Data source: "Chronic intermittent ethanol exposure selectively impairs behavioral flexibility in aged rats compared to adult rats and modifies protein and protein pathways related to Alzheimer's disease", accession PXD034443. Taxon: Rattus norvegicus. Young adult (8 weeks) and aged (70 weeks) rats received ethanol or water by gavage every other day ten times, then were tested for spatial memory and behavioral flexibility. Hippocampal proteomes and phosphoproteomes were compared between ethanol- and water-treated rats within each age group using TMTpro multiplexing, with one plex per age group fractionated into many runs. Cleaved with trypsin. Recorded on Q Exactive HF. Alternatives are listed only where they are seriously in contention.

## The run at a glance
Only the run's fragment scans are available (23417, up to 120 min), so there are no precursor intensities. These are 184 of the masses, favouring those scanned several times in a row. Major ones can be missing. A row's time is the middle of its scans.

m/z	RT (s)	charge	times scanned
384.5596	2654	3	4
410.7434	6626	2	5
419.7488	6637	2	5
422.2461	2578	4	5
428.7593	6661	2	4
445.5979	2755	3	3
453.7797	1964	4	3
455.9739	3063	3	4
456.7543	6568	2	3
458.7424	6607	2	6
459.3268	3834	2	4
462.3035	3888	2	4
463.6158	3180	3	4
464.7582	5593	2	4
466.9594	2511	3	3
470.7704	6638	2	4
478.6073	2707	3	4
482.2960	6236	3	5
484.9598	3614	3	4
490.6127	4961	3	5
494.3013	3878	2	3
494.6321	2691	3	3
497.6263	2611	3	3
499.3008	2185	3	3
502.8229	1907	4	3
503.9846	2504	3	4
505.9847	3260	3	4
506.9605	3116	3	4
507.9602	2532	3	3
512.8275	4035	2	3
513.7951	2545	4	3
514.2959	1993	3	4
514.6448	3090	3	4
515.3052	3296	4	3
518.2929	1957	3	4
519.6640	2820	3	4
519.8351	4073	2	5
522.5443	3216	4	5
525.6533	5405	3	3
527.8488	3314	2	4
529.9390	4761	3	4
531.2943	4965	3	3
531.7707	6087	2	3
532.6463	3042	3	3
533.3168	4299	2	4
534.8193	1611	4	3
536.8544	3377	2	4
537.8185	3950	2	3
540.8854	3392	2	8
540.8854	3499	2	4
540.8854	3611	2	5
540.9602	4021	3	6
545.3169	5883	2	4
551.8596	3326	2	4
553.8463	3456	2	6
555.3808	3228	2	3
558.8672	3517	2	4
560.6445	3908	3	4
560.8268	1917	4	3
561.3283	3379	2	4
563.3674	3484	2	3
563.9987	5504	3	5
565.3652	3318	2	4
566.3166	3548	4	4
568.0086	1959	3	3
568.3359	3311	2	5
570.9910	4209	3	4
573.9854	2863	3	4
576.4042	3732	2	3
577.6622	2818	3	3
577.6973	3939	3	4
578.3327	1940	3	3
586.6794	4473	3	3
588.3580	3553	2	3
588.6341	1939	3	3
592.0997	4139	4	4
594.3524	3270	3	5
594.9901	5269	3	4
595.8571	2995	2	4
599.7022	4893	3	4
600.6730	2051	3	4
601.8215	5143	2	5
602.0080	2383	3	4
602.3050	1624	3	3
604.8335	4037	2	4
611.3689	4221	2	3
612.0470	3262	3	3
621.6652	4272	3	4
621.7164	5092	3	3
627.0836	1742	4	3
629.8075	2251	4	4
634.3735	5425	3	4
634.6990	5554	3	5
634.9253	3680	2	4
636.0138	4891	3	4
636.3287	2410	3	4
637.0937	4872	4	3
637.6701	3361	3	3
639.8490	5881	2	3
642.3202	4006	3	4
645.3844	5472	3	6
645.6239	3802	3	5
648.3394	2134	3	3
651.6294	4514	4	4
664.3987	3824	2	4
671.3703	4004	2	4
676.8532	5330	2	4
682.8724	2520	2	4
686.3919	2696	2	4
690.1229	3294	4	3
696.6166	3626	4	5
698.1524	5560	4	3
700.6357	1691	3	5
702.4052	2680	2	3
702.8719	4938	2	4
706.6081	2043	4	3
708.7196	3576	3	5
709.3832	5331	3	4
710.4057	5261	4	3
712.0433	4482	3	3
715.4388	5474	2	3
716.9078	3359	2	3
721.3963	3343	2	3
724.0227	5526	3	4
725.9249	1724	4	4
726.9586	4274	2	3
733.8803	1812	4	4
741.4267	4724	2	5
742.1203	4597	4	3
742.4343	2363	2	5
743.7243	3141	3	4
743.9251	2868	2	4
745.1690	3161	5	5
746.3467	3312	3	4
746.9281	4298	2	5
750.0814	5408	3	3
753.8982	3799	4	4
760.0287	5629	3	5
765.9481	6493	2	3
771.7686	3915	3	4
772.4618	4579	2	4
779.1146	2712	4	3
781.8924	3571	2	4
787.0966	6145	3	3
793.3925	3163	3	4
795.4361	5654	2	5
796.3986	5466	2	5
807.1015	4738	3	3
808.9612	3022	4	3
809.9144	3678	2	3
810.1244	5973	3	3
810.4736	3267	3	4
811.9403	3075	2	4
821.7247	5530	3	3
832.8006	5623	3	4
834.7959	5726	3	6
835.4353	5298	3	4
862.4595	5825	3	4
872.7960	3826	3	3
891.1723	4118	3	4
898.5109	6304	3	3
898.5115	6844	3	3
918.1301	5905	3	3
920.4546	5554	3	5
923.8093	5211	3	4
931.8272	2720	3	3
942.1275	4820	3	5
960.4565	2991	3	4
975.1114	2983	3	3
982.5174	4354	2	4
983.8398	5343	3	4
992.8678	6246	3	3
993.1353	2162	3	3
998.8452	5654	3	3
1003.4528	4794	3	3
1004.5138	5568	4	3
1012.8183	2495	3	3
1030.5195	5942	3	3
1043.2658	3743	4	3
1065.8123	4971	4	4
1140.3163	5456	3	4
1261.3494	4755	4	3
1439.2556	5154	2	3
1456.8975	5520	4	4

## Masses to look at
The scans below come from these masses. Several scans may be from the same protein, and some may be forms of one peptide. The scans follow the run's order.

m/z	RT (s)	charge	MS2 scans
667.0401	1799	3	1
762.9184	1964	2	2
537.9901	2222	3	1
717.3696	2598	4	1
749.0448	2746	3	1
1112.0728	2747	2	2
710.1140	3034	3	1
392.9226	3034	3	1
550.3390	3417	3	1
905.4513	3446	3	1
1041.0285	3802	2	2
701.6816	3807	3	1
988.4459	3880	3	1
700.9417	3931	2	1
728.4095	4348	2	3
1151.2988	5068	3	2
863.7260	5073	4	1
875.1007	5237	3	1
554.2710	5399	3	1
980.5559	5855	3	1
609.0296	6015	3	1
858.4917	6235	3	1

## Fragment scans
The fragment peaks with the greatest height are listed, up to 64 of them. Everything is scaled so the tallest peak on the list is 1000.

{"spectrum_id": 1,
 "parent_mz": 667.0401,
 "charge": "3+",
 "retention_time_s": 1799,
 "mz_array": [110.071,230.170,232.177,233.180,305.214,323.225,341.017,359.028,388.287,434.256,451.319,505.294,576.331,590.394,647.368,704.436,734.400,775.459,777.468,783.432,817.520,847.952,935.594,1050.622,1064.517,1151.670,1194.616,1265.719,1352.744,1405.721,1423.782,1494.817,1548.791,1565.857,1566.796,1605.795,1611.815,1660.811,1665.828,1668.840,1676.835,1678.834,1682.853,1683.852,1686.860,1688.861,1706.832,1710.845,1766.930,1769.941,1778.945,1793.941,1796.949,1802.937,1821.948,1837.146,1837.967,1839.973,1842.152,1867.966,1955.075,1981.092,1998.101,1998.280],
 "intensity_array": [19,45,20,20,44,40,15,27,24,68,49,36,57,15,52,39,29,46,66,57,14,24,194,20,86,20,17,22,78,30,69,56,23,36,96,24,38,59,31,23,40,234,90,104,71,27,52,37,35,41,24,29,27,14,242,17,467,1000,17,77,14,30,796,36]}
Match: [TMTpro]-EAAASNTN[Deamidated]TLNRK[TMTpro]
Assignment confidence: 0.99
Ions assigned:
* 305.21 = whole tag
* 434.26 = b1
* 451.32 = y1
* 505.29 = b2
* 576.33 = b3
* 590.39 = y2-17
* 647.37 = b4
* 704.44 = y3-17
* 734.40 = b5
* 783.43 = y12^2+
* 817.52 = y4-17
* 935.59 = y5
* 1050.62 = y6
* 1064.52 = b8
* 1151.67 = y7
* 1265.72 = y8
* 1352.74 = y9
* 1423.78 = y10
* 1494.82 = y11
* 1548.79 = b12
* 1565.86 = y12

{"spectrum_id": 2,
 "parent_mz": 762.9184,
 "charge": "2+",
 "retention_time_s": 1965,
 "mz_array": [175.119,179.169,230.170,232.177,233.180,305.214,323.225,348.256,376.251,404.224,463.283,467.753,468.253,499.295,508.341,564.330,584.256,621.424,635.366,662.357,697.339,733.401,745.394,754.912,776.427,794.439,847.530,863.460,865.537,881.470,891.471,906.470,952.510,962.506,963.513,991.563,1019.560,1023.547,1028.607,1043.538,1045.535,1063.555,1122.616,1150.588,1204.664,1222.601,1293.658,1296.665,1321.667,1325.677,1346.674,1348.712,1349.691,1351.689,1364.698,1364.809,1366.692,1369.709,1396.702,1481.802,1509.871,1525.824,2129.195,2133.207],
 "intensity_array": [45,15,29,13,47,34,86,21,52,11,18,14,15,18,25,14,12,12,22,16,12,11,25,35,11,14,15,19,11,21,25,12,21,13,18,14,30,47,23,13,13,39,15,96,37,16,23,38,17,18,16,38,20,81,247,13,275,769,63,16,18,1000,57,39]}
Match: [TMTpro]-ASTASASAAVSAAR
Assignment confidence: 0.70
Ions assigned:
* 175.12 = y1
* 305.21 = whole tag
* 348.26 = a1
* 376.25 = b1
* 404.22 = y4
* 463.28 = b2
* 564.33 = b3
* 635.37 = b4
* 1045.54 = y12-17

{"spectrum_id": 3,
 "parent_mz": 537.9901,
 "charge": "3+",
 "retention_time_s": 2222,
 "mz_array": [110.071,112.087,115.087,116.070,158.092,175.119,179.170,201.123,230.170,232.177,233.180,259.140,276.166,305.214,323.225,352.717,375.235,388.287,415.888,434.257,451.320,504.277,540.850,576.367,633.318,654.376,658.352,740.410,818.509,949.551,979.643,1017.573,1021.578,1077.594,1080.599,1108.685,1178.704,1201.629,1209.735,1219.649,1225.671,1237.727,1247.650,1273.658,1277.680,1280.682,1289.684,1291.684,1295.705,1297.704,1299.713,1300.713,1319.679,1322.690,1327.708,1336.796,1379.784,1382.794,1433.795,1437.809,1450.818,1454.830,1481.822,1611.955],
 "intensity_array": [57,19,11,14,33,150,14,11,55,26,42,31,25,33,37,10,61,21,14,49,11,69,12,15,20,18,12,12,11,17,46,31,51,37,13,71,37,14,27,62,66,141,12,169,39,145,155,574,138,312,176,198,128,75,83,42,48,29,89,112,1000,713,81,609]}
Match: [TMTpro]-ELK[TMTpro]EEVTR
Assignment confidence: 0.90
Ions assigned:
* 112.09 = imm. R-17
* 158.09 = y1-17
* 175.12 = y1
* 259.14 = y2-17
* 276.17 = y2
* 305.21 = whole tag
* 375.24 = y3
* 434.26 = b1
* 504.28 = y4
* 633.32 = y5
* 979.64 = b3
* 1108.69 = b4
* 1178.70 = y7
* 1209.74 = a5
* 1237.73 = b5
* 1336.80 = b6
* 1611.96 = precursor

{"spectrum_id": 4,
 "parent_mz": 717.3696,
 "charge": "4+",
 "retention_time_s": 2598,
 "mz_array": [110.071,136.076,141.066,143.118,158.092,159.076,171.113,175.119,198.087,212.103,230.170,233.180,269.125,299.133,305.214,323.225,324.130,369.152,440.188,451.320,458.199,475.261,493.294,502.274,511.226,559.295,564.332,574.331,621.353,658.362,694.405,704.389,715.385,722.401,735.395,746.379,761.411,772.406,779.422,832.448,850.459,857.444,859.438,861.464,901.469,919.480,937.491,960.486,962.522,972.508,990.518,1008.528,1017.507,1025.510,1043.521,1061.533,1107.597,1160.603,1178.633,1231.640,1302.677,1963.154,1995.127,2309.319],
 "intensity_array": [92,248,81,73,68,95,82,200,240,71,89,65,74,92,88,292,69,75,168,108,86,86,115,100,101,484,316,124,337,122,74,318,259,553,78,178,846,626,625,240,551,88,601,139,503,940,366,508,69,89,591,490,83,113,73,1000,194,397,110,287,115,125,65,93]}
Match: [TMTpro]-STAGTGASAVAAGGGGSAAVTTSGGVGAGAGAR
Assignment confidence: 0.99
Ions assigned:
* 141.07 = int GT-18
* 143.12 = int AV-28
* 158.09 = y1-17
* 159.08 = int GT
* 171.11 = int AV
* 175.12 = y1
* 305.21 = whole tag
* 493.29 = b2
* 502.27 = y6
* 559.30 = y7
* 564.33 = b3
* 621.35 = b4
* 658.36 = y8
* 694.41 = a5
* 704.39 = b5-18
* 715.39 = y9
* 722.40 = b5
* 761.41 = b6-18
* 772.41 = y10
* 779.42 = b6
* 832.45 = b7-18
* 850.46 = b7
* 859.44 = y11
* 919.48 = b8-18
* 937.49 = b8
* 960.49 = y12
* 990.52 = b9-18
* 1008.53 = b9
* 1043.52 = y13-18
* 1061.53 = y13
* 1107.60 = b10
* 1160.60 = y14
* 1178.63 = b11
* 1231.64 = y15
* 1302.68 = y16

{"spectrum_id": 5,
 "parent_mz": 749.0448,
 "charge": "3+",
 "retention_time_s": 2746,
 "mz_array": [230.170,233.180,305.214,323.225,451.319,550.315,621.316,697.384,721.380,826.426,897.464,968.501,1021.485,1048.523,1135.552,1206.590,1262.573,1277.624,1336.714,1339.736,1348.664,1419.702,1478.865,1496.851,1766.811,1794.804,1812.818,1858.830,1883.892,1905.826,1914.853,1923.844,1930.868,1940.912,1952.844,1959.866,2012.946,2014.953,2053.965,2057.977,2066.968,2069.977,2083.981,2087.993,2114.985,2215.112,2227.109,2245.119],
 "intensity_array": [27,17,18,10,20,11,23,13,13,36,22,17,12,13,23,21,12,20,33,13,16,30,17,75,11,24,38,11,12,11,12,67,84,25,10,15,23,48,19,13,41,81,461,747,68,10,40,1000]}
Match: [TMTpro]-GTSFEAAAASGGSASSEK[TMTpro] plus a sodium ion in place of a proton (+21.982 Da), site not determined
Assignment confidence: 0.40
Ions assigned:
* 305.21 = whole tag
* 451.32 = y1
* 550.32 = b3
* 697.38 = b4
* 826.43 = b5
* 897.46 = b6
* 968.50 = b7
* 1048.52 = y8
* 1135.55 = y9
* 1206.59 = y10
* 1277.62 = y11
* 1348.66 = y12
* 1419.70 = y13
* 1766.81 = a17
* 1794.80 = b17
* 1883.89 = y17
* 2245.12 = precursor

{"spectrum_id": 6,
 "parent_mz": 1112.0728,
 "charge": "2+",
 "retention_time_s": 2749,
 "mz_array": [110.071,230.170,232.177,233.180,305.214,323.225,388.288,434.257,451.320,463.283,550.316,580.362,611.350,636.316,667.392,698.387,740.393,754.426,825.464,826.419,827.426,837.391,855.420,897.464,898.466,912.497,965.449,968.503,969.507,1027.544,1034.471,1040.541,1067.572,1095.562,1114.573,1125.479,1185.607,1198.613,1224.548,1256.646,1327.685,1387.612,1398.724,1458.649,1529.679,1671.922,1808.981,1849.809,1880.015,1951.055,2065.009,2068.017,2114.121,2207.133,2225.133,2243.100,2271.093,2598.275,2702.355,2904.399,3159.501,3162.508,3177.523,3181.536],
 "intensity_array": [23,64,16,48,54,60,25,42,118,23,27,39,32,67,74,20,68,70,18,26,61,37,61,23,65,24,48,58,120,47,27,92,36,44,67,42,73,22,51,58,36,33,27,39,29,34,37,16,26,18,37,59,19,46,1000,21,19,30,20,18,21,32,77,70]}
Match: [TMTpro]-GTSFEAAAASGGSASSEK[TMTpro]
Assignment confidence: 0.99
Ions assigned:
* 305.21 = whole tag
* 451.32 = y1
* 463.28 = b2
* 550.32 = b3
* 580.36 = y2
* 667.39 = y3
* 754.43 = y4
* 825.46 = y5
* 826.42 = b5
* 897.46 = b6
* 912.50 = y6
* 968.50 = b7
* 1095.56 = y9-18

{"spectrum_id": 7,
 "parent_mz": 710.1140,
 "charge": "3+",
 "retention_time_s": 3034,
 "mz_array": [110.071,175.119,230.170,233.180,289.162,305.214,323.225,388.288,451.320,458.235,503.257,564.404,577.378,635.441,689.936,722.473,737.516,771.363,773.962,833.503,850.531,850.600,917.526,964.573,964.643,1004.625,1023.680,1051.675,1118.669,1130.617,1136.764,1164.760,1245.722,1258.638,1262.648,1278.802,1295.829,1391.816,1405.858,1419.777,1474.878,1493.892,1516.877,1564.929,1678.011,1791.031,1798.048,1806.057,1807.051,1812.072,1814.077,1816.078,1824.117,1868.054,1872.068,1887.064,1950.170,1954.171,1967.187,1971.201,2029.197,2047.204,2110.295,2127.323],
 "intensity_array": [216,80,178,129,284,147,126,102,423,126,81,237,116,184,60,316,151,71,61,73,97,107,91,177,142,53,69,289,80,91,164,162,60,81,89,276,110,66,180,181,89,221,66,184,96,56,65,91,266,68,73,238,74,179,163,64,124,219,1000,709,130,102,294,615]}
Match: [TMTpro]-K[TMTpro]INSLNQSALK[TMTpro]
Assignment confidence: 0.99
Ions assigned:
* 305.21 = whole tag
* 451.32 = y1
* 564.40 = y2
* 635.44 = y3
* 722.47 = y4
* 737.52 = b1
* 773.96 = b9-18^2+
* 833.50 = y5-17
* 850.53 = y5
* 850.60 = b2
* 964.57 = y6
* 964.64 = b3
* 1023.68 = a4
* 1051.68 = b4
* 1136.76 = a5
* 1164.76 = b5
* 1278.80 = b6
* 1391.82 = y10
* 1493.89 = b8
* 1564.93 = b9
* 1678.01 = b10

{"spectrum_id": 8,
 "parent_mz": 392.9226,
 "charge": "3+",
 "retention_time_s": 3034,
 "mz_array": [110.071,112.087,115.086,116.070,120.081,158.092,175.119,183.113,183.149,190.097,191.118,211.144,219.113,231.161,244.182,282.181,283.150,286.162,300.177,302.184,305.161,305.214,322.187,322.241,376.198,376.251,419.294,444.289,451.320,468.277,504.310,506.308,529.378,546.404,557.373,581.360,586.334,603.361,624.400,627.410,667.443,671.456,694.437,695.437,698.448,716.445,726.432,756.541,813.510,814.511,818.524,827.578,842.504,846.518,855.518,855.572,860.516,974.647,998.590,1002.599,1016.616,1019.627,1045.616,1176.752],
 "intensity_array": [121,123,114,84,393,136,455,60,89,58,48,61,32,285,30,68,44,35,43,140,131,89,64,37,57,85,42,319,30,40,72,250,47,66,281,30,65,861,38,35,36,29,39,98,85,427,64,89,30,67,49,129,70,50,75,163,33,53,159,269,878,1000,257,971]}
Match: [TMTpro]-RLPLAFR
Assignment confidence: 0.99
Ions assigned:
* 112.09 = imm. R-17
* 120.08 = imm. F
* 158.09 = y1-17
* 175.12 = y1
* 231.16 = b1^2+
* 282.18 = int PLA
* 302.18 = y5^2+
* 305.16 = y2-17
* 305.21 = whole tag
* 322.19 = y2
* 376.20 = y3-17
* 506.31 = y4
* 546.40 = a2
* 557.37 = b2-17
* 586.33 = y5-17
* 603.36 = y5
* 671.46 = b3
* 716.45 = y6
* 827.58 = a5
* 855.57 = b5
* 1176.75 = precursor

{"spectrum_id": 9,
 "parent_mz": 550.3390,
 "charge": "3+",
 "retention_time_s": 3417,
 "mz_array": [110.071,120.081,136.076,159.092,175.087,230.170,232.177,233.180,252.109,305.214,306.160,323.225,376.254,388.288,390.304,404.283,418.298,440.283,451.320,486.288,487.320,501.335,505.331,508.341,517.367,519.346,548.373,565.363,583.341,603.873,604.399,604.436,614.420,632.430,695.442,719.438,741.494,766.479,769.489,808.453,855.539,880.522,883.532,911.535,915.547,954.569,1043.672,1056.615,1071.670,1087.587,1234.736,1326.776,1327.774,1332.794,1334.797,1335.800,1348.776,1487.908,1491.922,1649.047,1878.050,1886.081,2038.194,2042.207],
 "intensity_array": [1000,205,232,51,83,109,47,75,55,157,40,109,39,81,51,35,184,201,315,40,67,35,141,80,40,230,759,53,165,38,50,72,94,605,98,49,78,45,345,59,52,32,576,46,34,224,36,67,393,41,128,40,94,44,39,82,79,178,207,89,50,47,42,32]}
Match: [TMTpro]-LTLHNAFPK[TMTpro]
Assignment confidence: 0.99
Ions assigned:
* 110.07 = imm. H
* 120.08 = imm. F
* 252.11 = int HN
* 305.21 = whole tag
* 390.30 = a1
* 418.30 = b1
* 451.32 = y1
* 501.34 = b2-18
* 519.35 = b2
* 548.37 = y2
* 604.44 = a3
* 614.42 = b3-18
* 632.43 = b3
* 695.44 = y3
* 741.49 = a4
* 766.48 = y4
* 769.49 = b4
* 855.54 = a5
* 880.52 = y5
* 883.53 = b5
* 954.57 = b6

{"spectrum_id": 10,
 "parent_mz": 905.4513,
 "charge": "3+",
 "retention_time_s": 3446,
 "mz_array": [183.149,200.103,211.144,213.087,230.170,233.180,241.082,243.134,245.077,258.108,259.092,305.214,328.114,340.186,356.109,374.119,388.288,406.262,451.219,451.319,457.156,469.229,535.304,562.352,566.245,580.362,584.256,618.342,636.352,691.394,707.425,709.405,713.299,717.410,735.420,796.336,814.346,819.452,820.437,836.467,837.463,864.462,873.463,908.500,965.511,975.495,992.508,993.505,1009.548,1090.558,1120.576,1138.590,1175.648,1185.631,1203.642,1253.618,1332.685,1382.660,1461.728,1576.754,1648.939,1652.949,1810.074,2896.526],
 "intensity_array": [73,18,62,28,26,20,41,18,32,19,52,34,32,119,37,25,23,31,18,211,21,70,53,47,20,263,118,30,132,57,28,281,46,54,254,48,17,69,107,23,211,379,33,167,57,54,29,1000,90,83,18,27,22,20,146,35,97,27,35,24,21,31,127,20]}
Match: [TMTpro]-TETVEEPLEEDETAQEEK[TMTpro]
Assignment confidence: 0.99
Ions assigned:
* 183.15 = int PL-28
* 200.10 = int AQ
* 211.14 = int PL
* 241.08 = int EE-18
* 243.13 = int LE
* 245.08 = int ED
* 258.11 = int QE
* 259.09 = int EE
* 305.21 = whole tag
* 340.19 = int EPL
* 356.11 = int EED-18
* 374.12 = int EED
* 406.26 = b1
* 451.32 = y1
* 469.23 = int EEPL
* 535.30 = b2
* 562.35 = y2-18
* 580.36 = y2
* 584.26 = int PLEED
* 618.34 = b3-18
* 636.35 = b3
* 691.39 = y3-18
* 707.43 = a4
* 709.41 = y3
* 713.30 = int PLEEDE
* 717.41 = b4-18
* 735.42 = b4
* 819.45 = y4-18
* 820.44 = y4-17
* 836.47 = a5
* 837.46 = y4
* 864.46 = b5
* 908.50 = y5
* 965.51 = a6
* 975.50 = b6-18
* 993.51 = b6
* 1009.55 = y6
* 1090.56 = b7
* 1120.58 = y7-18
* 1138.59 = y7
* 1175.65 = a8
* 1185.63 = b8-18
* 1203.64 = b8
* 1253.62 = y8
* 1332.69 = b9
* 1382.66 = y9
* 1461.73 = b10
* 1576.75 = b11

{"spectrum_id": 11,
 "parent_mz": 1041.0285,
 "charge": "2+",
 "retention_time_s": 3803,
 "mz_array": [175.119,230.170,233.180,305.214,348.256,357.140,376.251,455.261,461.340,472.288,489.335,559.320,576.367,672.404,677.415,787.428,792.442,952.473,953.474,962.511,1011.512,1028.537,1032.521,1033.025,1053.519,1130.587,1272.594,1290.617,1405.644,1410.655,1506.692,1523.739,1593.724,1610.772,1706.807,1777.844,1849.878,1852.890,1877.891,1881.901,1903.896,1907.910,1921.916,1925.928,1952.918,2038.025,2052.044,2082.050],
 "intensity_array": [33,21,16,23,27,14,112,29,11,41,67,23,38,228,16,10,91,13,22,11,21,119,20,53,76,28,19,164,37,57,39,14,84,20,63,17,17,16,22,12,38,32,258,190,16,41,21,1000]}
Match: [TMTpro]-ALSTDC[Carbamidomethyl]TPSGDLSPLSR
Assignment confidence: 0.99
Ions assigned:
* 175.12 = y1
* 305.21 = whole tag
* 348.26 = a1
* 357.14 = int PSGD
* 376.25 = b1
* 455.26 = y4-17
* 461.34 = a2
* 472.29 = y4
* 489.34 = b2
* 559.32 = y5
* 576.37 = b3
* 672.40 = y6
* 677.42 = b4
* 787.43 = y7
* 792.44 = b5
* 952.47 = b6
* 1011.51 = y10-17
* 1028.54 = y10
* 1032.52 = precursor-17^2+
* 1053.52 = b7
* 1272.59 = y12-17
* 1706.81 = b14

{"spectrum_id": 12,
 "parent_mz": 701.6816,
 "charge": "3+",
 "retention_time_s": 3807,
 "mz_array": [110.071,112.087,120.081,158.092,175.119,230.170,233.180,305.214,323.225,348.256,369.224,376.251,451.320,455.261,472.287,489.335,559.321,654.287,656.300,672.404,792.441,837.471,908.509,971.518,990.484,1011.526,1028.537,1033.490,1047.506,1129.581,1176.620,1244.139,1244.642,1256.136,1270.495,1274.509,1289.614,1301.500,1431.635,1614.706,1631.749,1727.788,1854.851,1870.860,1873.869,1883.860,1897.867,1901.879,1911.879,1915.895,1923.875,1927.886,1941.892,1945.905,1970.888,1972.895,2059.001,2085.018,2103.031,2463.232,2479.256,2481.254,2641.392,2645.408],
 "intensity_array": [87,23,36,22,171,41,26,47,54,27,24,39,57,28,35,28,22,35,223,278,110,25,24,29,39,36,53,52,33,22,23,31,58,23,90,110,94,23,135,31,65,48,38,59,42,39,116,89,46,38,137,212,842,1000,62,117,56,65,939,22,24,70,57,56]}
Compared with scan 11, this peptide measures about 21.98 Da heavier. Shared peaks include scan 11's b1, b2, y1, y4, y5, y6 and y10.
Match: [TMTpro]-ALSTDC[Carbamidomethyl]TPSGDLSPLSR + a sodium ion in place of a proton (+21.982 Da) (site open)
Assignment confidence: 0.90
Ions assigned:
* 112.09 = imm. R-17
* 158.09 = y1-17
* 175.12 = y1
* 305.21 = whole tag
* 348.26 = a1
* 376.25 = b1
* 455.26 = y4-17
* 472.29 = y4
* 489.34 = b2
* 559.32 = y5
* 672.40 = y6
* 1028.54 = y10
* 1129.58 = y11
* 1289.61 = y12
* 1431.64 = b11
* 1614.71 = y15
* 1631.75 = b13
* 1727.79 = y16
* 2103.03 = precursor

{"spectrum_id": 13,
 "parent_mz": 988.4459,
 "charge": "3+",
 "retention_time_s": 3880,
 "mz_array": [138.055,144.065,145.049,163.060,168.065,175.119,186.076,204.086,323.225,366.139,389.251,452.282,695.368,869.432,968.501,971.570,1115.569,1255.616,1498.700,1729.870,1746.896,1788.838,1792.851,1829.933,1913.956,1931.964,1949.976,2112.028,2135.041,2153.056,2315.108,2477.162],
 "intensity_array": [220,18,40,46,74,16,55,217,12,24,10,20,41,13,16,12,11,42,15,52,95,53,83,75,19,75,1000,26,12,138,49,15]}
Match: [TMTpro]-FQDSSVFN[Glycan:HexNAc2Hex5]ETLR
Assignment confidence: 0.90
Ions assigned:
* 138.06 = ox HexNAc fragment
* 144.07 = ox HexNAc fragment
* 168.07 = ox HexNAc-2H2O
* 175.12 = y1
* 186.08 = ox HexNAc-H2O
* 204.09 = ox HexNAc
* 366.14 = ox HexHexNAc
* 389.25 = y3
* 452.28 = b1
* 695.37 = b3
* 869.43 = b5
* 968.50 = b6
* 1115.57 = b7
* 1746.90 = Y0
* 1949.98 = Y1
* 2153.06 = Y2
* 2315.11 = Y3
* 2477.16 = Y4

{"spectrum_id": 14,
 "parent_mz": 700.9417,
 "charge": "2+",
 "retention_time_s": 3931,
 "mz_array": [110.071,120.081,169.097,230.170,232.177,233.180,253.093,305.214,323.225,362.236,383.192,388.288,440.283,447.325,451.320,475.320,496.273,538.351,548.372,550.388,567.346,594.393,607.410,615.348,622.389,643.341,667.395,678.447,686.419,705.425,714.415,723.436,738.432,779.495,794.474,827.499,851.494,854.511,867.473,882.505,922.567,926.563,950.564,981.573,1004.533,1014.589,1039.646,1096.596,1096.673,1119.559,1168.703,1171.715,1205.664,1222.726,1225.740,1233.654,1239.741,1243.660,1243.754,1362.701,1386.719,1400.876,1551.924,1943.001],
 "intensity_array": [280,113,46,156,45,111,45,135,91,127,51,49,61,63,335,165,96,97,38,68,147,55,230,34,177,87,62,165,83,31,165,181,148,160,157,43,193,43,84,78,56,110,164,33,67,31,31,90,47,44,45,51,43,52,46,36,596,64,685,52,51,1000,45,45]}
Match: [TMTpro]-GLFTAGVK[TMTpro]
Assignment confidence: 0.99
Ions assigned:
* 120.08 = imm. F
* 305.21 = whole tag
* 362.24 = b1
* 447.33 = a2
* 451.32 = y1
* 475.32 = b2
* 550.39 = y2
* 594.39 = a3
* 607.41 = y3
* 622.39 = b3
* 678.45 = y4
* 705.43 = b4-18
* 723.44 = b4
* 779.50 = y5
* 794.47 = b5
* 851.49 = b6
* 922.57 = a7
* 926.56 = y6
* 950.56 = b7
* 1039.65 = y7
* 1400.88 = precursor

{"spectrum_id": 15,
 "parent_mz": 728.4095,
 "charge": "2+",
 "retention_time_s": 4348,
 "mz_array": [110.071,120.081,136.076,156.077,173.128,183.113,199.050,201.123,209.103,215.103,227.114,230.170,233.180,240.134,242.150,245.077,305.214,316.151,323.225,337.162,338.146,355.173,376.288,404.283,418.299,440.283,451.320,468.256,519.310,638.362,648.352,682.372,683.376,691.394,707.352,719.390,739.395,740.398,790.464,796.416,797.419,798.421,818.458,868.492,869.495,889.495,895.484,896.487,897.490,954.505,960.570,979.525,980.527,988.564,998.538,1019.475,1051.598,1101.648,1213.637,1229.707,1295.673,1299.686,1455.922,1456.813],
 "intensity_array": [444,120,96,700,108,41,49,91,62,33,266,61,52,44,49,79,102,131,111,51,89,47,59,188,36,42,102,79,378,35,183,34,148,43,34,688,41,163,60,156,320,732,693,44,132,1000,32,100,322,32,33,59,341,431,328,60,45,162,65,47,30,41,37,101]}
Match: [TMTpro]-VDEAVAVLQAH
Assignment confidence: 0.99
Ions assigned:
* 110.07 = imm. H
* 156.08 = y1
* 209.10 = y2-18
* 227.11 = y2
* 242.15 = int LQ
* 245.08 = int DE
* 305.21 = whole tag
* 337.16 = y3-18
* 338.15 = y3-17
* 355.17 = y3
* 376.29 = a1
* 404.28 = b1
* 468.26 = y4
* 519.31 = b2
* 638.36 = y6
* 648.35 = b3
* 691.39 = a4
* 719.39 = b4
* 790.46 = a5
* 818.46 = b5
* 889.50 = b6
* 960.57 = a7
* 988.56 = b7
* 1101.65 = b8
* 1229.71 = b9

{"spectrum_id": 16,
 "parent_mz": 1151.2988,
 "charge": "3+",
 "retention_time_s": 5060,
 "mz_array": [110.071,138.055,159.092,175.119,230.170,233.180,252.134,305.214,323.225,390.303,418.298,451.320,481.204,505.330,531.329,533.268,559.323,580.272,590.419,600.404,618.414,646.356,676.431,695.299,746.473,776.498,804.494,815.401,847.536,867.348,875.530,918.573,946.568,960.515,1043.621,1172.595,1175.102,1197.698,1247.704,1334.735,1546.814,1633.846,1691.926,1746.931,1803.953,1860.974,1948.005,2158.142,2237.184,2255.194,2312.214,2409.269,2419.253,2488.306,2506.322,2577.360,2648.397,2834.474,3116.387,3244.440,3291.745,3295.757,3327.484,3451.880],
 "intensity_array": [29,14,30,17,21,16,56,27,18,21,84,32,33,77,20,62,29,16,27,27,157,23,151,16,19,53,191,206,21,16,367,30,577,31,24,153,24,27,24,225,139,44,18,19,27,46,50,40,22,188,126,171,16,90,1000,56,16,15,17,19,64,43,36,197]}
Match: [TMTpro]-LSLWAAPPGPPLSGGLSPDSK[TMTpro]PGGAPSSSR
Assignment confidence: 0.99
Ions assigned:
* 159.09 = imm. W
* 175.12 = y1
* 252.13 = int PPG
* 305.21 = whole tag
* 390.30 = a1
* 418.30 = b1
* 505.33 = b2
* 533.27 = y5
* 559.32 = int PPGPPL
* 590.42 = a3
* 600.40 = b3-18
* 618.41 = b3
* 776.50 = a4
* 804.49 = b4
* 815.40 = y9
* 847.54 = a5
* 875.53 = b5
* 918.57 = a6
* 946.57 = b6
* 1043.62 = b7
* 1197.70 = b9
* 1247.70 = y10
* 1334.74 = y11
* 1546.81 = y13
* 1633.85 = y14
* 1746.93 = y15
* 1803.95 = y16
* 1860.97 = y17
* 1948.01 = y18
* 2158.14 = y20
* 2237.18 = y21-18
* 2255.19 = y21
* 2312.21 = y22
* 2409.27 = y23
* 2488.31 = y24-18
* 2506.32 = y24
* 2577.36 = y25
* 2648.40 = y26
* 2834.47 = y27
* 3451.88 = precursor

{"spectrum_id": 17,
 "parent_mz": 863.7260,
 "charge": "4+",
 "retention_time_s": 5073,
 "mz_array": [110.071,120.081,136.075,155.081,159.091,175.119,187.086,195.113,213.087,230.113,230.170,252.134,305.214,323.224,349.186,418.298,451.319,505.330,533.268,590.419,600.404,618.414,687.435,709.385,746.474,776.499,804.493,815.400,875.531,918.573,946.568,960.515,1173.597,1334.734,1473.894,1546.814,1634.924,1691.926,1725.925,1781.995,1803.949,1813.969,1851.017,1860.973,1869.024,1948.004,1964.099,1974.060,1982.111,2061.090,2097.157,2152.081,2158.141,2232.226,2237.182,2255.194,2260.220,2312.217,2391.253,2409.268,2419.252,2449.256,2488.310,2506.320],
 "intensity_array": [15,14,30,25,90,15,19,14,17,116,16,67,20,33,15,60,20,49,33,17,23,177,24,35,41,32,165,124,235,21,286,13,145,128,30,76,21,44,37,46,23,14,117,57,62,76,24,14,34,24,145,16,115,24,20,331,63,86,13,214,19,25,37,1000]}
The same neutral mass as scan 16, at another charge and at about the same time. The peaks in common include scan 16's y16, y17, y18, y20, y21, y22, y23 and y24.
Match: [TMTpro]-LSLWAAPPGPPLSGGLSPDSK[TMTpro]PGGAPSSSR
Assignment confidence: 0.99
Ions assigned:
* 155.08 = int PG
* 159.09 = imm. W
* 175.12 = y1
* 195.11 = int PP
* 213.09 = int PD
* 252.13 = int PPG
* 305.21 = whole tag
* 349.19 = y3
* 418.30 = b1
* 505.33 = b2
* 533.27 = y5
* 590.42 = a3
* 600.40 = b3-18
* 618.41 = b3
* 776.50 = a4
* 804.49 = b4
* 815.40 = y9
* 875.53 = b5
* 918.57 = a6
* 946.57 = b6
* 1334.73 = y11
* 1546.81 = y13
* 1803.95 = y16
* 1860.97 = y17
* 1948.00 = y18
* 2061.09 = y19
* 2158.14 = y20
* 2237.18 = y21-18
* 2255.19 = y21
* 2312.22 = y22
* 2391.25 = y23-18
* 2409.27 = y23
* 2488.31 = y24-18
* 2506.32 = y24

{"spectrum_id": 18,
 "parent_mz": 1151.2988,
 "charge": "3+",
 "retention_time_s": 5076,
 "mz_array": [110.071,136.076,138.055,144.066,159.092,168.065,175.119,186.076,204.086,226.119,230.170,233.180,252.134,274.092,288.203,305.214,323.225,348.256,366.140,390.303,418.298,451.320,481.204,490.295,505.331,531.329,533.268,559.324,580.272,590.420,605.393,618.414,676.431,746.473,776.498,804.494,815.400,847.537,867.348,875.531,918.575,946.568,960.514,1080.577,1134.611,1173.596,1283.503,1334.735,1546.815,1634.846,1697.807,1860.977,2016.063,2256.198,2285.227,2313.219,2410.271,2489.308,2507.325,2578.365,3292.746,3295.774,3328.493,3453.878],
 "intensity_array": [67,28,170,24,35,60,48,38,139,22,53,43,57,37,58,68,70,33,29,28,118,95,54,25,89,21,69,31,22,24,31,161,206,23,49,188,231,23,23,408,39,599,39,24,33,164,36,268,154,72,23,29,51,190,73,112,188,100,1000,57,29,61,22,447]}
Same precursor as scan 16 and at about the same time. The peaks in common include that scan's b5, b6, y1, y5, y9, y11, y13 and y17.
Match: [TMTpro]-LSLWAAPPGPPLSGGLSPDSK[TMTpro]PGGAPSSSR
Assignment confidence: 0.90
Ions assigned:
* 159.09 = imm. W
* 175.12 = y1
* 226.12 = int GAP
* 252.13 = int PPG
* 305.21 = whole tag
* 390.30 = a1
* 418.30 = b1
* 505.33 = b2
* 533.27 = y5
* 559.32 = int PPGPPL
* 590.42 = a3
* 618.41 = b3
* 776.50 = a4
* 804.49 = b4
* 815.40 = y9
* 847.54 = a5
* 875.53 = b5
* 918.58 = a6
* 946.57 = b6
* 1334.74 = y11
* 1546.82 = y13
* 1860.98 = y17
* 2489.31 = y24-17

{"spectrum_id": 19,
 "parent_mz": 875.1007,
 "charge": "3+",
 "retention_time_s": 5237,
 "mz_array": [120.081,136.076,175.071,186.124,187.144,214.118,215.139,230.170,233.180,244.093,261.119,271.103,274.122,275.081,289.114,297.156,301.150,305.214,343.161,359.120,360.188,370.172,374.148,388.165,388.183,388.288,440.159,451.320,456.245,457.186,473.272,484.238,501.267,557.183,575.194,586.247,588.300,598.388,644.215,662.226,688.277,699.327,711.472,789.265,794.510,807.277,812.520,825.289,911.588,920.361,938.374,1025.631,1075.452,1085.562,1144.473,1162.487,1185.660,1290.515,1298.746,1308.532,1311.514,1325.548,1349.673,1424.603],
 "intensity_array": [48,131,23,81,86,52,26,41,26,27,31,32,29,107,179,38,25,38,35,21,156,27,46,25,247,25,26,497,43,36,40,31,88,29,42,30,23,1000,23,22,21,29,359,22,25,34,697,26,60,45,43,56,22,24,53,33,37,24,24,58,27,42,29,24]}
Match: SSNVLSEDQDSYLC[Carbamidomethyl]NVTLFK[TMTpro]
Assignment confidence: 0.99
Ions assigned:
* 120.08 = imm. F
* 136.08 = imm. Y
* 175.07 = b2
* 186.12 = int NV-28
* 187.14 = int TL-28
* 214.12 = int NV
* 215.14 = int TL
* 244.09 = int DQ
* 261.12 = a3
* 271.10 = b3-18
* 274.12 = int LC[Carbamidomethyl]
* 275.08 = int C[Carbamidomethyl]N
* 289.11 = b3
* 301.15 = int SNV
* 305.21 = whole tag
* 359.12 = int DQD
* 360.19 = a4
* 370.17 = b4-18
* 374.15 = int C[Carbamidomethyl]NV
* 388.17 = int LC[Carbamidomethyl]N
* 388.18 = b4
* 451.32 = y1
* 473.27 = a5
* 484.24 = b5-17
* 501.27 = b5
* 588.30 = b6
* 598.39 = y2
* 699.33 = b7-18
* 711.47 = y3
* 794.51 = y4-18
* 812.52 = y4
* 911.59 = y5
* 1025.63 = y6
* 1075.45 = b10
* 1144.47 = b11-18
* 1162.49 = b11
* 1185.66 = y7
* 1298.75 = y8
* 1308.53 = b12-17
* 1325.55 = b12

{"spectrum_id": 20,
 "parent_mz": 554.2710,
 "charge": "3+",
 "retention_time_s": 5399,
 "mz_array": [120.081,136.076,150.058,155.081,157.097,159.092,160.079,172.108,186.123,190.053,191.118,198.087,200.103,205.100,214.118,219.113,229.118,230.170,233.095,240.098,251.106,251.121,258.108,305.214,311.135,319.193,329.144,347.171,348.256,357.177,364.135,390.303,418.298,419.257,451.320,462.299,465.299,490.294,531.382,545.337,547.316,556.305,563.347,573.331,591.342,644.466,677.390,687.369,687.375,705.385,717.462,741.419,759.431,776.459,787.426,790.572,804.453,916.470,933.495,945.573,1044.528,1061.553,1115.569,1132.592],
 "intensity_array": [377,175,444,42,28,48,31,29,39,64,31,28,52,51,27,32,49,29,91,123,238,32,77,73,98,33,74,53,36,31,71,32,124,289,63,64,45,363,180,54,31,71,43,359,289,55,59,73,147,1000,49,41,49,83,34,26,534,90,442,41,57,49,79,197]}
Match: [TMTpro]-NATNVEQAFMTM
Assignment confidence: 0.99
Ions assigned:
* 120.08 = imm. F
* 150.06 = y1
* 172.11 = int QA-28
* 186.12 = int NV-28
* 191.12 = int AF-28
* 200.10 = int QA
* 214.12 = int NV
* 219.11 = int AF
* 229.12 = int VE
* 233.10 = y2-18
* 240.10 = int EQ-18
* 251.11 = y2
* 258.11 = int EQ
* 305.21 = whole tag
* 311.14 = int EQA-18
* 329.14 = int EQA
* 347.17 = int QAF
* 357.18 = int VEQ
* 364.14 = y3-18
* 419.26 = b1
* 462.30 = a2
* 490.29 = b2
* 563.35 = a3
* 573.33 = b3-18
* 591.34 = b3
* 677.39 = a4
* 687.38 = b4-18
* 705.39 = b4
* 776.46 = a5
* 787.43 = b5-17
* 804.45 = b5
* 916.47 = b6-17
* 933.50 = b6
* 1044.53 = b7-17
* 1061.55 = b7
* 1115.57 = b8-17
* 1132.59 = b8

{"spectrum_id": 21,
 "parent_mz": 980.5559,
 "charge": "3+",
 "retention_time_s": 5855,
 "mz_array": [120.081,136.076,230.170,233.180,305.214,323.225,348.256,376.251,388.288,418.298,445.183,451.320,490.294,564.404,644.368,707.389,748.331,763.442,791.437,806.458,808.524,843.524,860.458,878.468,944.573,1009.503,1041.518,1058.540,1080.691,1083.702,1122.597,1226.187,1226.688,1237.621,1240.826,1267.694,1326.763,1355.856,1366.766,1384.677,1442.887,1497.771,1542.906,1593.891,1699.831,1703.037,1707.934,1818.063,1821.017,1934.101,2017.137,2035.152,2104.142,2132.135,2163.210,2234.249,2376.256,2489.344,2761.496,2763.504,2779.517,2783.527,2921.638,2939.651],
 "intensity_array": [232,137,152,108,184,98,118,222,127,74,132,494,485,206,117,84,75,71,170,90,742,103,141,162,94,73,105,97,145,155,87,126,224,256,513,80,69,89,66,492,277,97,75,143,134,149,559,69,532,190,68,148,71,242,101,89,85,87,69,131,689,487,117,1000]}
Match: [TMTpro]-ANPGFSMLDFLSDK[TMTpro]PFIK[TMTpro]
Assignment confidence: 0.99
Ions assigned:
* 120.08 = imm. F
* 305.21 = whole tag
* 348.26 = a1
* 376.25 = b1
* 451.32 = y1
* 490.29 = b2
* 564.40 = y2
* 644.37 = b4
* 763.44 = a5
* 791.44 = b5
* 808.52 = y4
* 860.46 = b6-18
* 878.47 = b6
* 1009.50 = b7
* 1122.60 = b8
* 1237.62 = b9
* 1240.83 = y5
* 1355.86 = y6
* 1384.68 = b10
* 1442.89 = y7
* 1497.77 = b11
* 1699.83 = b13
* 1703.04 = y9
* 1818.06 = y10
* 2104.14 = a14
* 2132.14 = b14
* 2376.26 = b16
* 2489.34 = b17
* 2939.65 = precursor

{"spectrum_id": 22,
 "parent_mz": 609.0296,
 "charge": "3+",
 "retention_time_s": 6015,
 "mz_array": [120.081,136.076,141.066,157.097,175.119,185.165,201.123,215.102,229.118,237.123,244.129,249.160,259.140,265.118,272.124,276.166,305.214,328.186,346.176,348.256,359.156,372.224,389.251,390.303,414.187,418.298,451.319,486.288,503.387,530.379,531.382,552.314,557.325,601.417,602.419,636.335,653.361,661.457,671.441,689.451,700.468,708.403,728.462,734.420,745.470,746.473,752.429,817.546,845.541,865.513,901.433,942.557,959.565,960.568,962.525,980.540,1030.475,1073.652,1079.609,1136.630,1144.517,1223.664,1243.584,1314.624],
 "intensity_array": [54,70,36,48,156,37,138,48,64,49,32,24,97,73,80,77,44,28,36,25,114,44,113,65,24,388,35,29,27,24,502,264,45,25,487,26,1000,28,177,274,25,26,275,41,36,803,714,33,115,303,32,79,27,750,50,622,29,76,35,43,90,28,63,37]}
Match: [TMTpro]-LLASGVDLVTYITR
Assignment confidence: 0.99
Ions assigned:
* 136.08 = imm. Y
* 157.10 = int GV
* 175.12 = y1
* 201.12 = int VT
* 215.10 = int VD
* 229.12 = int DL
* 237.12 = int TY-28
* 244.13 = int SGV
* 259.14 = y2-17
* 265.12 = int TY
* 272.12 = int GVD
* 276.17 = y2
* 305.21 = whole tag
* 328.19 = int VDL
* 359.16 = int SGVD
* 372.22 = y3-17
* 389.25 = y3
* 390.30 = a1
* 418.30 = b1
* 503.39 = a2
* 531.38 = b2
* 552.31 = y4
* 602.42 = b3
* 636.34 = y5-17
* 653.36 = y5
* 661.46 = a4
* 671.44 = b4-18
* 689.45 = b4
* 728.46 = b5-18
* 734.42 = y6-18
* 746.47 = b5
* 752.43 = y6
* 817.55 = a6
* 845.54 = b6
* 865.51 = y7
* 942.56 = b7-18
* 960.57 = b7
* 962.53 = y8-18
* 980.54 = y8
* 1073.65 = b8
* 1079.61 = y9
* 1136.63 = y10
* 1223.66 = y11

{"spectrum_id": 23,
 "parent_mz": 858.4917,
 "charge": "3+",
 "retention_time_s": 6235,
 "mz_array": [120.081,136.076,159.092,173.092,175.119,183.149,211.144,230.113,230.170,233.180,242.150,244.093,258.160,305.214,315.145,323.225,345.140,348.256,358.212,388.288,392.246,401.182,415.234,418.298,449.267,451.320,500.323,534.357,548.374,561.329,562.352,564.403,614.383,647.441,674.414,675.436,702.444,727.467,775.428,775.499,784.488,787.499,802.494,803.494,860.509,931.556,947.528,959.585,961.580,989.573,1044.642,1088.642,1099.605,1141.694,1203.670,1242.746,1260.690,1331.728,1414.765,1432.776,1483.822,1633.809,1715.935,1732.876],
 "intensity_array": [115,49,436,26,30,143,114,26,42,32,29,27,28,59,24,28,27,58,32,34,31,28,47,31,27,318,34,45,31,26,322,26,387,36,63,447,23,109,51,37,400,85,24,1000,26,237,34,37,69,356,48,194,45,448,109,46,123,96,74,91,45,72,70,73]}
Match: [TMTpro]-SGLIQWVDGATPLFGLYK[TMTpro]
Assignment confidence: 0.99
Ions assigned:
* 120.08 = imm. F
* 136.08 = imm. Y
* 159.09 = imm. W
* 173.09 = int AT
* 183.15 = int PL-28
* 211.14 = int PL
* 230.11 = int GAT
* 242.15 = int IQ
* 244.09 = int DGA
* 305.21 = whole tag
* 315.15 = int QW
* 345.14 = int DGAT
* 358.21 = int PLF
* 392.25 = b1
* 401.18 = int WVD
* 415.23 = int PLFG
* 449.27 = b2
* 451.32 = y1
* 534.36 = a3
* 562.35 = b3
* 614.38 = y2
* 647.44 = a4
* 675.44 = b4
* 727.47 = y3
* 775.50 = a5
* 784.49 = y4
* 803.49 = b5
* 931.56 = y5
* 961.58 = a6
* 989.57 = b6
* 1044.64 = y6
* 1088.64 = b7
* 1141.69 = y7
* 1203.67 = b8
* 1242.75 = y8
* 1260.69 = b9
* 1331.73 = b10
* 1414.77 = b11-18
* 1432.78 = b11

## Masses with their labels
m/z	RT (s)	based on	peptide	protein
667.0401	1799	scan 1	[TMTpro]-EAAASNTN[Deamidated]TLNRK[TMTpro]	Cacng8
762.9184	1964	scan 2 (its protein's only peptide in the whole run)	[TMTpro]-ASTASASAAVSAAR (uncertain)	Mark2, if the peptide is right (rests on one peptide)
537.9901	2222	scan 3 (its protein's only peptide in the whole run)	[TMTpro]-ELK[TMTpro]EEVTR	Kif1b (rests on one peptide)
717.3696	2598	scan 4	[TMTpro]-STAGTGASAVAAGGGGSAAVTTSGGVGAGAGAR	Agap2
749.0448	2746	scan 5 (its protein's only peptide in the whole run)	[TMTpro]-GTSFEAAAASGGSASSEK[TMTpro] + a sodium ion in place of a proton (+21.982 Da) (site open) (only a guess)	Etfa, if the peptide is right (rests on one peptide)
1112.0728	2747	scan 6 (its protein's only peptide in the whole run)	[TMTpro]-GTSFEAAAASGGSASSEK[TMTpro]	Etfa (rests on one peptide)
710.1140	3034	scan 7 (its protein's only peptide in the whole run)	[TMTpro]-K[TMTpro]INSLNQSALK[TMTpro]	Kifbp (rests on one peptide)
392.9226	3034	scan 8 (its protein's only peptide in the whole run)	[TMTpro]-RLPLAFR	Dyrk1b (rests on one peptide)
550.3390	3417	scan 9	[TMTpro]-LTLHNAFPK[TMTpro]	Cacng8
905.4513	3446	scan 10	[TMTpro]-TETVEEPLEEDETAQEEK[TMTpro]	Hsp90b1
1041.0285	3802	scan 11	[TMTpro]-ALSTDC[Carbamidomethyl]TPSGDLSPLSR	Agap2
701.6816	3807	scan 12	[TMTpro]-ALSTDC[Carbamidomethyl]TPSGDLSPLSR with a sodium ion in place of a proton (+21.982 Da); the site is not settled	Agap2
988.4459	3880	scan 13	[TMTpro]-FQDSSVFN[Glycan:HexNAc2Hex5]ETLR	Mdga2
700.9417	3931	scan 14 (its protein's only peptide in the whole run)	[TMTpro]-GLFTAGVK[TMTpro]	Tamm41 (rests on one peptide)
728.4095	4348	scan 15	[TMTpro]-VDEAVAVLQAH	Pabpc1
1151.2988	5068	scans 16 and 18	[TMTpro]-LSLWAAPPGPPLSGGLSPDSK[TMTpro]PGGAPSSSR	Agap2
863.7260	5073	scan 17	[TMTpro]-LSLWAAPPGPPLSGGLSPDSK[TMTpro]PGGAPSSSR	Agap2
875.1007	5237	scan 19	SSNVLSEDQDSYLC[Carbamidomethyl]NVTLFK[TMTpro]	Atp6v1c1
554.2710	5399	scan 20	[TMTpro]-NATNVEQAFMTM	Rab1b
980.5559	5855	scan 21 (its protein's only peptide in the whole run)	[TMTpro]-ANPGFSMLDFLSDK[TMTpro]PFIK[TMTpro]	Apmap (rests on one peptide)
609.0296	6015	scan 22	[TMTpro]-LLASGVDLVTYITR	Atp6v1c1
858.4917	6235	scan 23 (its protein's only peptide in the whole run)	[TMTpro]-SGLIQWVDGATPLFGLYK[TMTpro]	Smg1 (rests on one peptide)

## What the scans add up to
- Scans 1 and 9: 2 peptides of Voltage-dependent calcium channel gamma-8 subunit (Cacng8, Q8VHW5). These scans cover residues 362-370 and 405-417 of its 421 residues.
- Scans 4, 11, 12, 16, 17 and 18: 3 peptides of Arf-GAP with GTPase, ANK repeat and PH domain-containing protein 2 (Agap2, Q8CGU4). These scans cover residues 112-141, 226-258 and 800-816 of its 1186 residues.
- Scans 19 and 22: 2 peptides of V-type proton ATPase subunit C 1 (Atp6v1c1, Q5FVI6). These scans cover residues 91-104 and 212-231 of its 382 residues.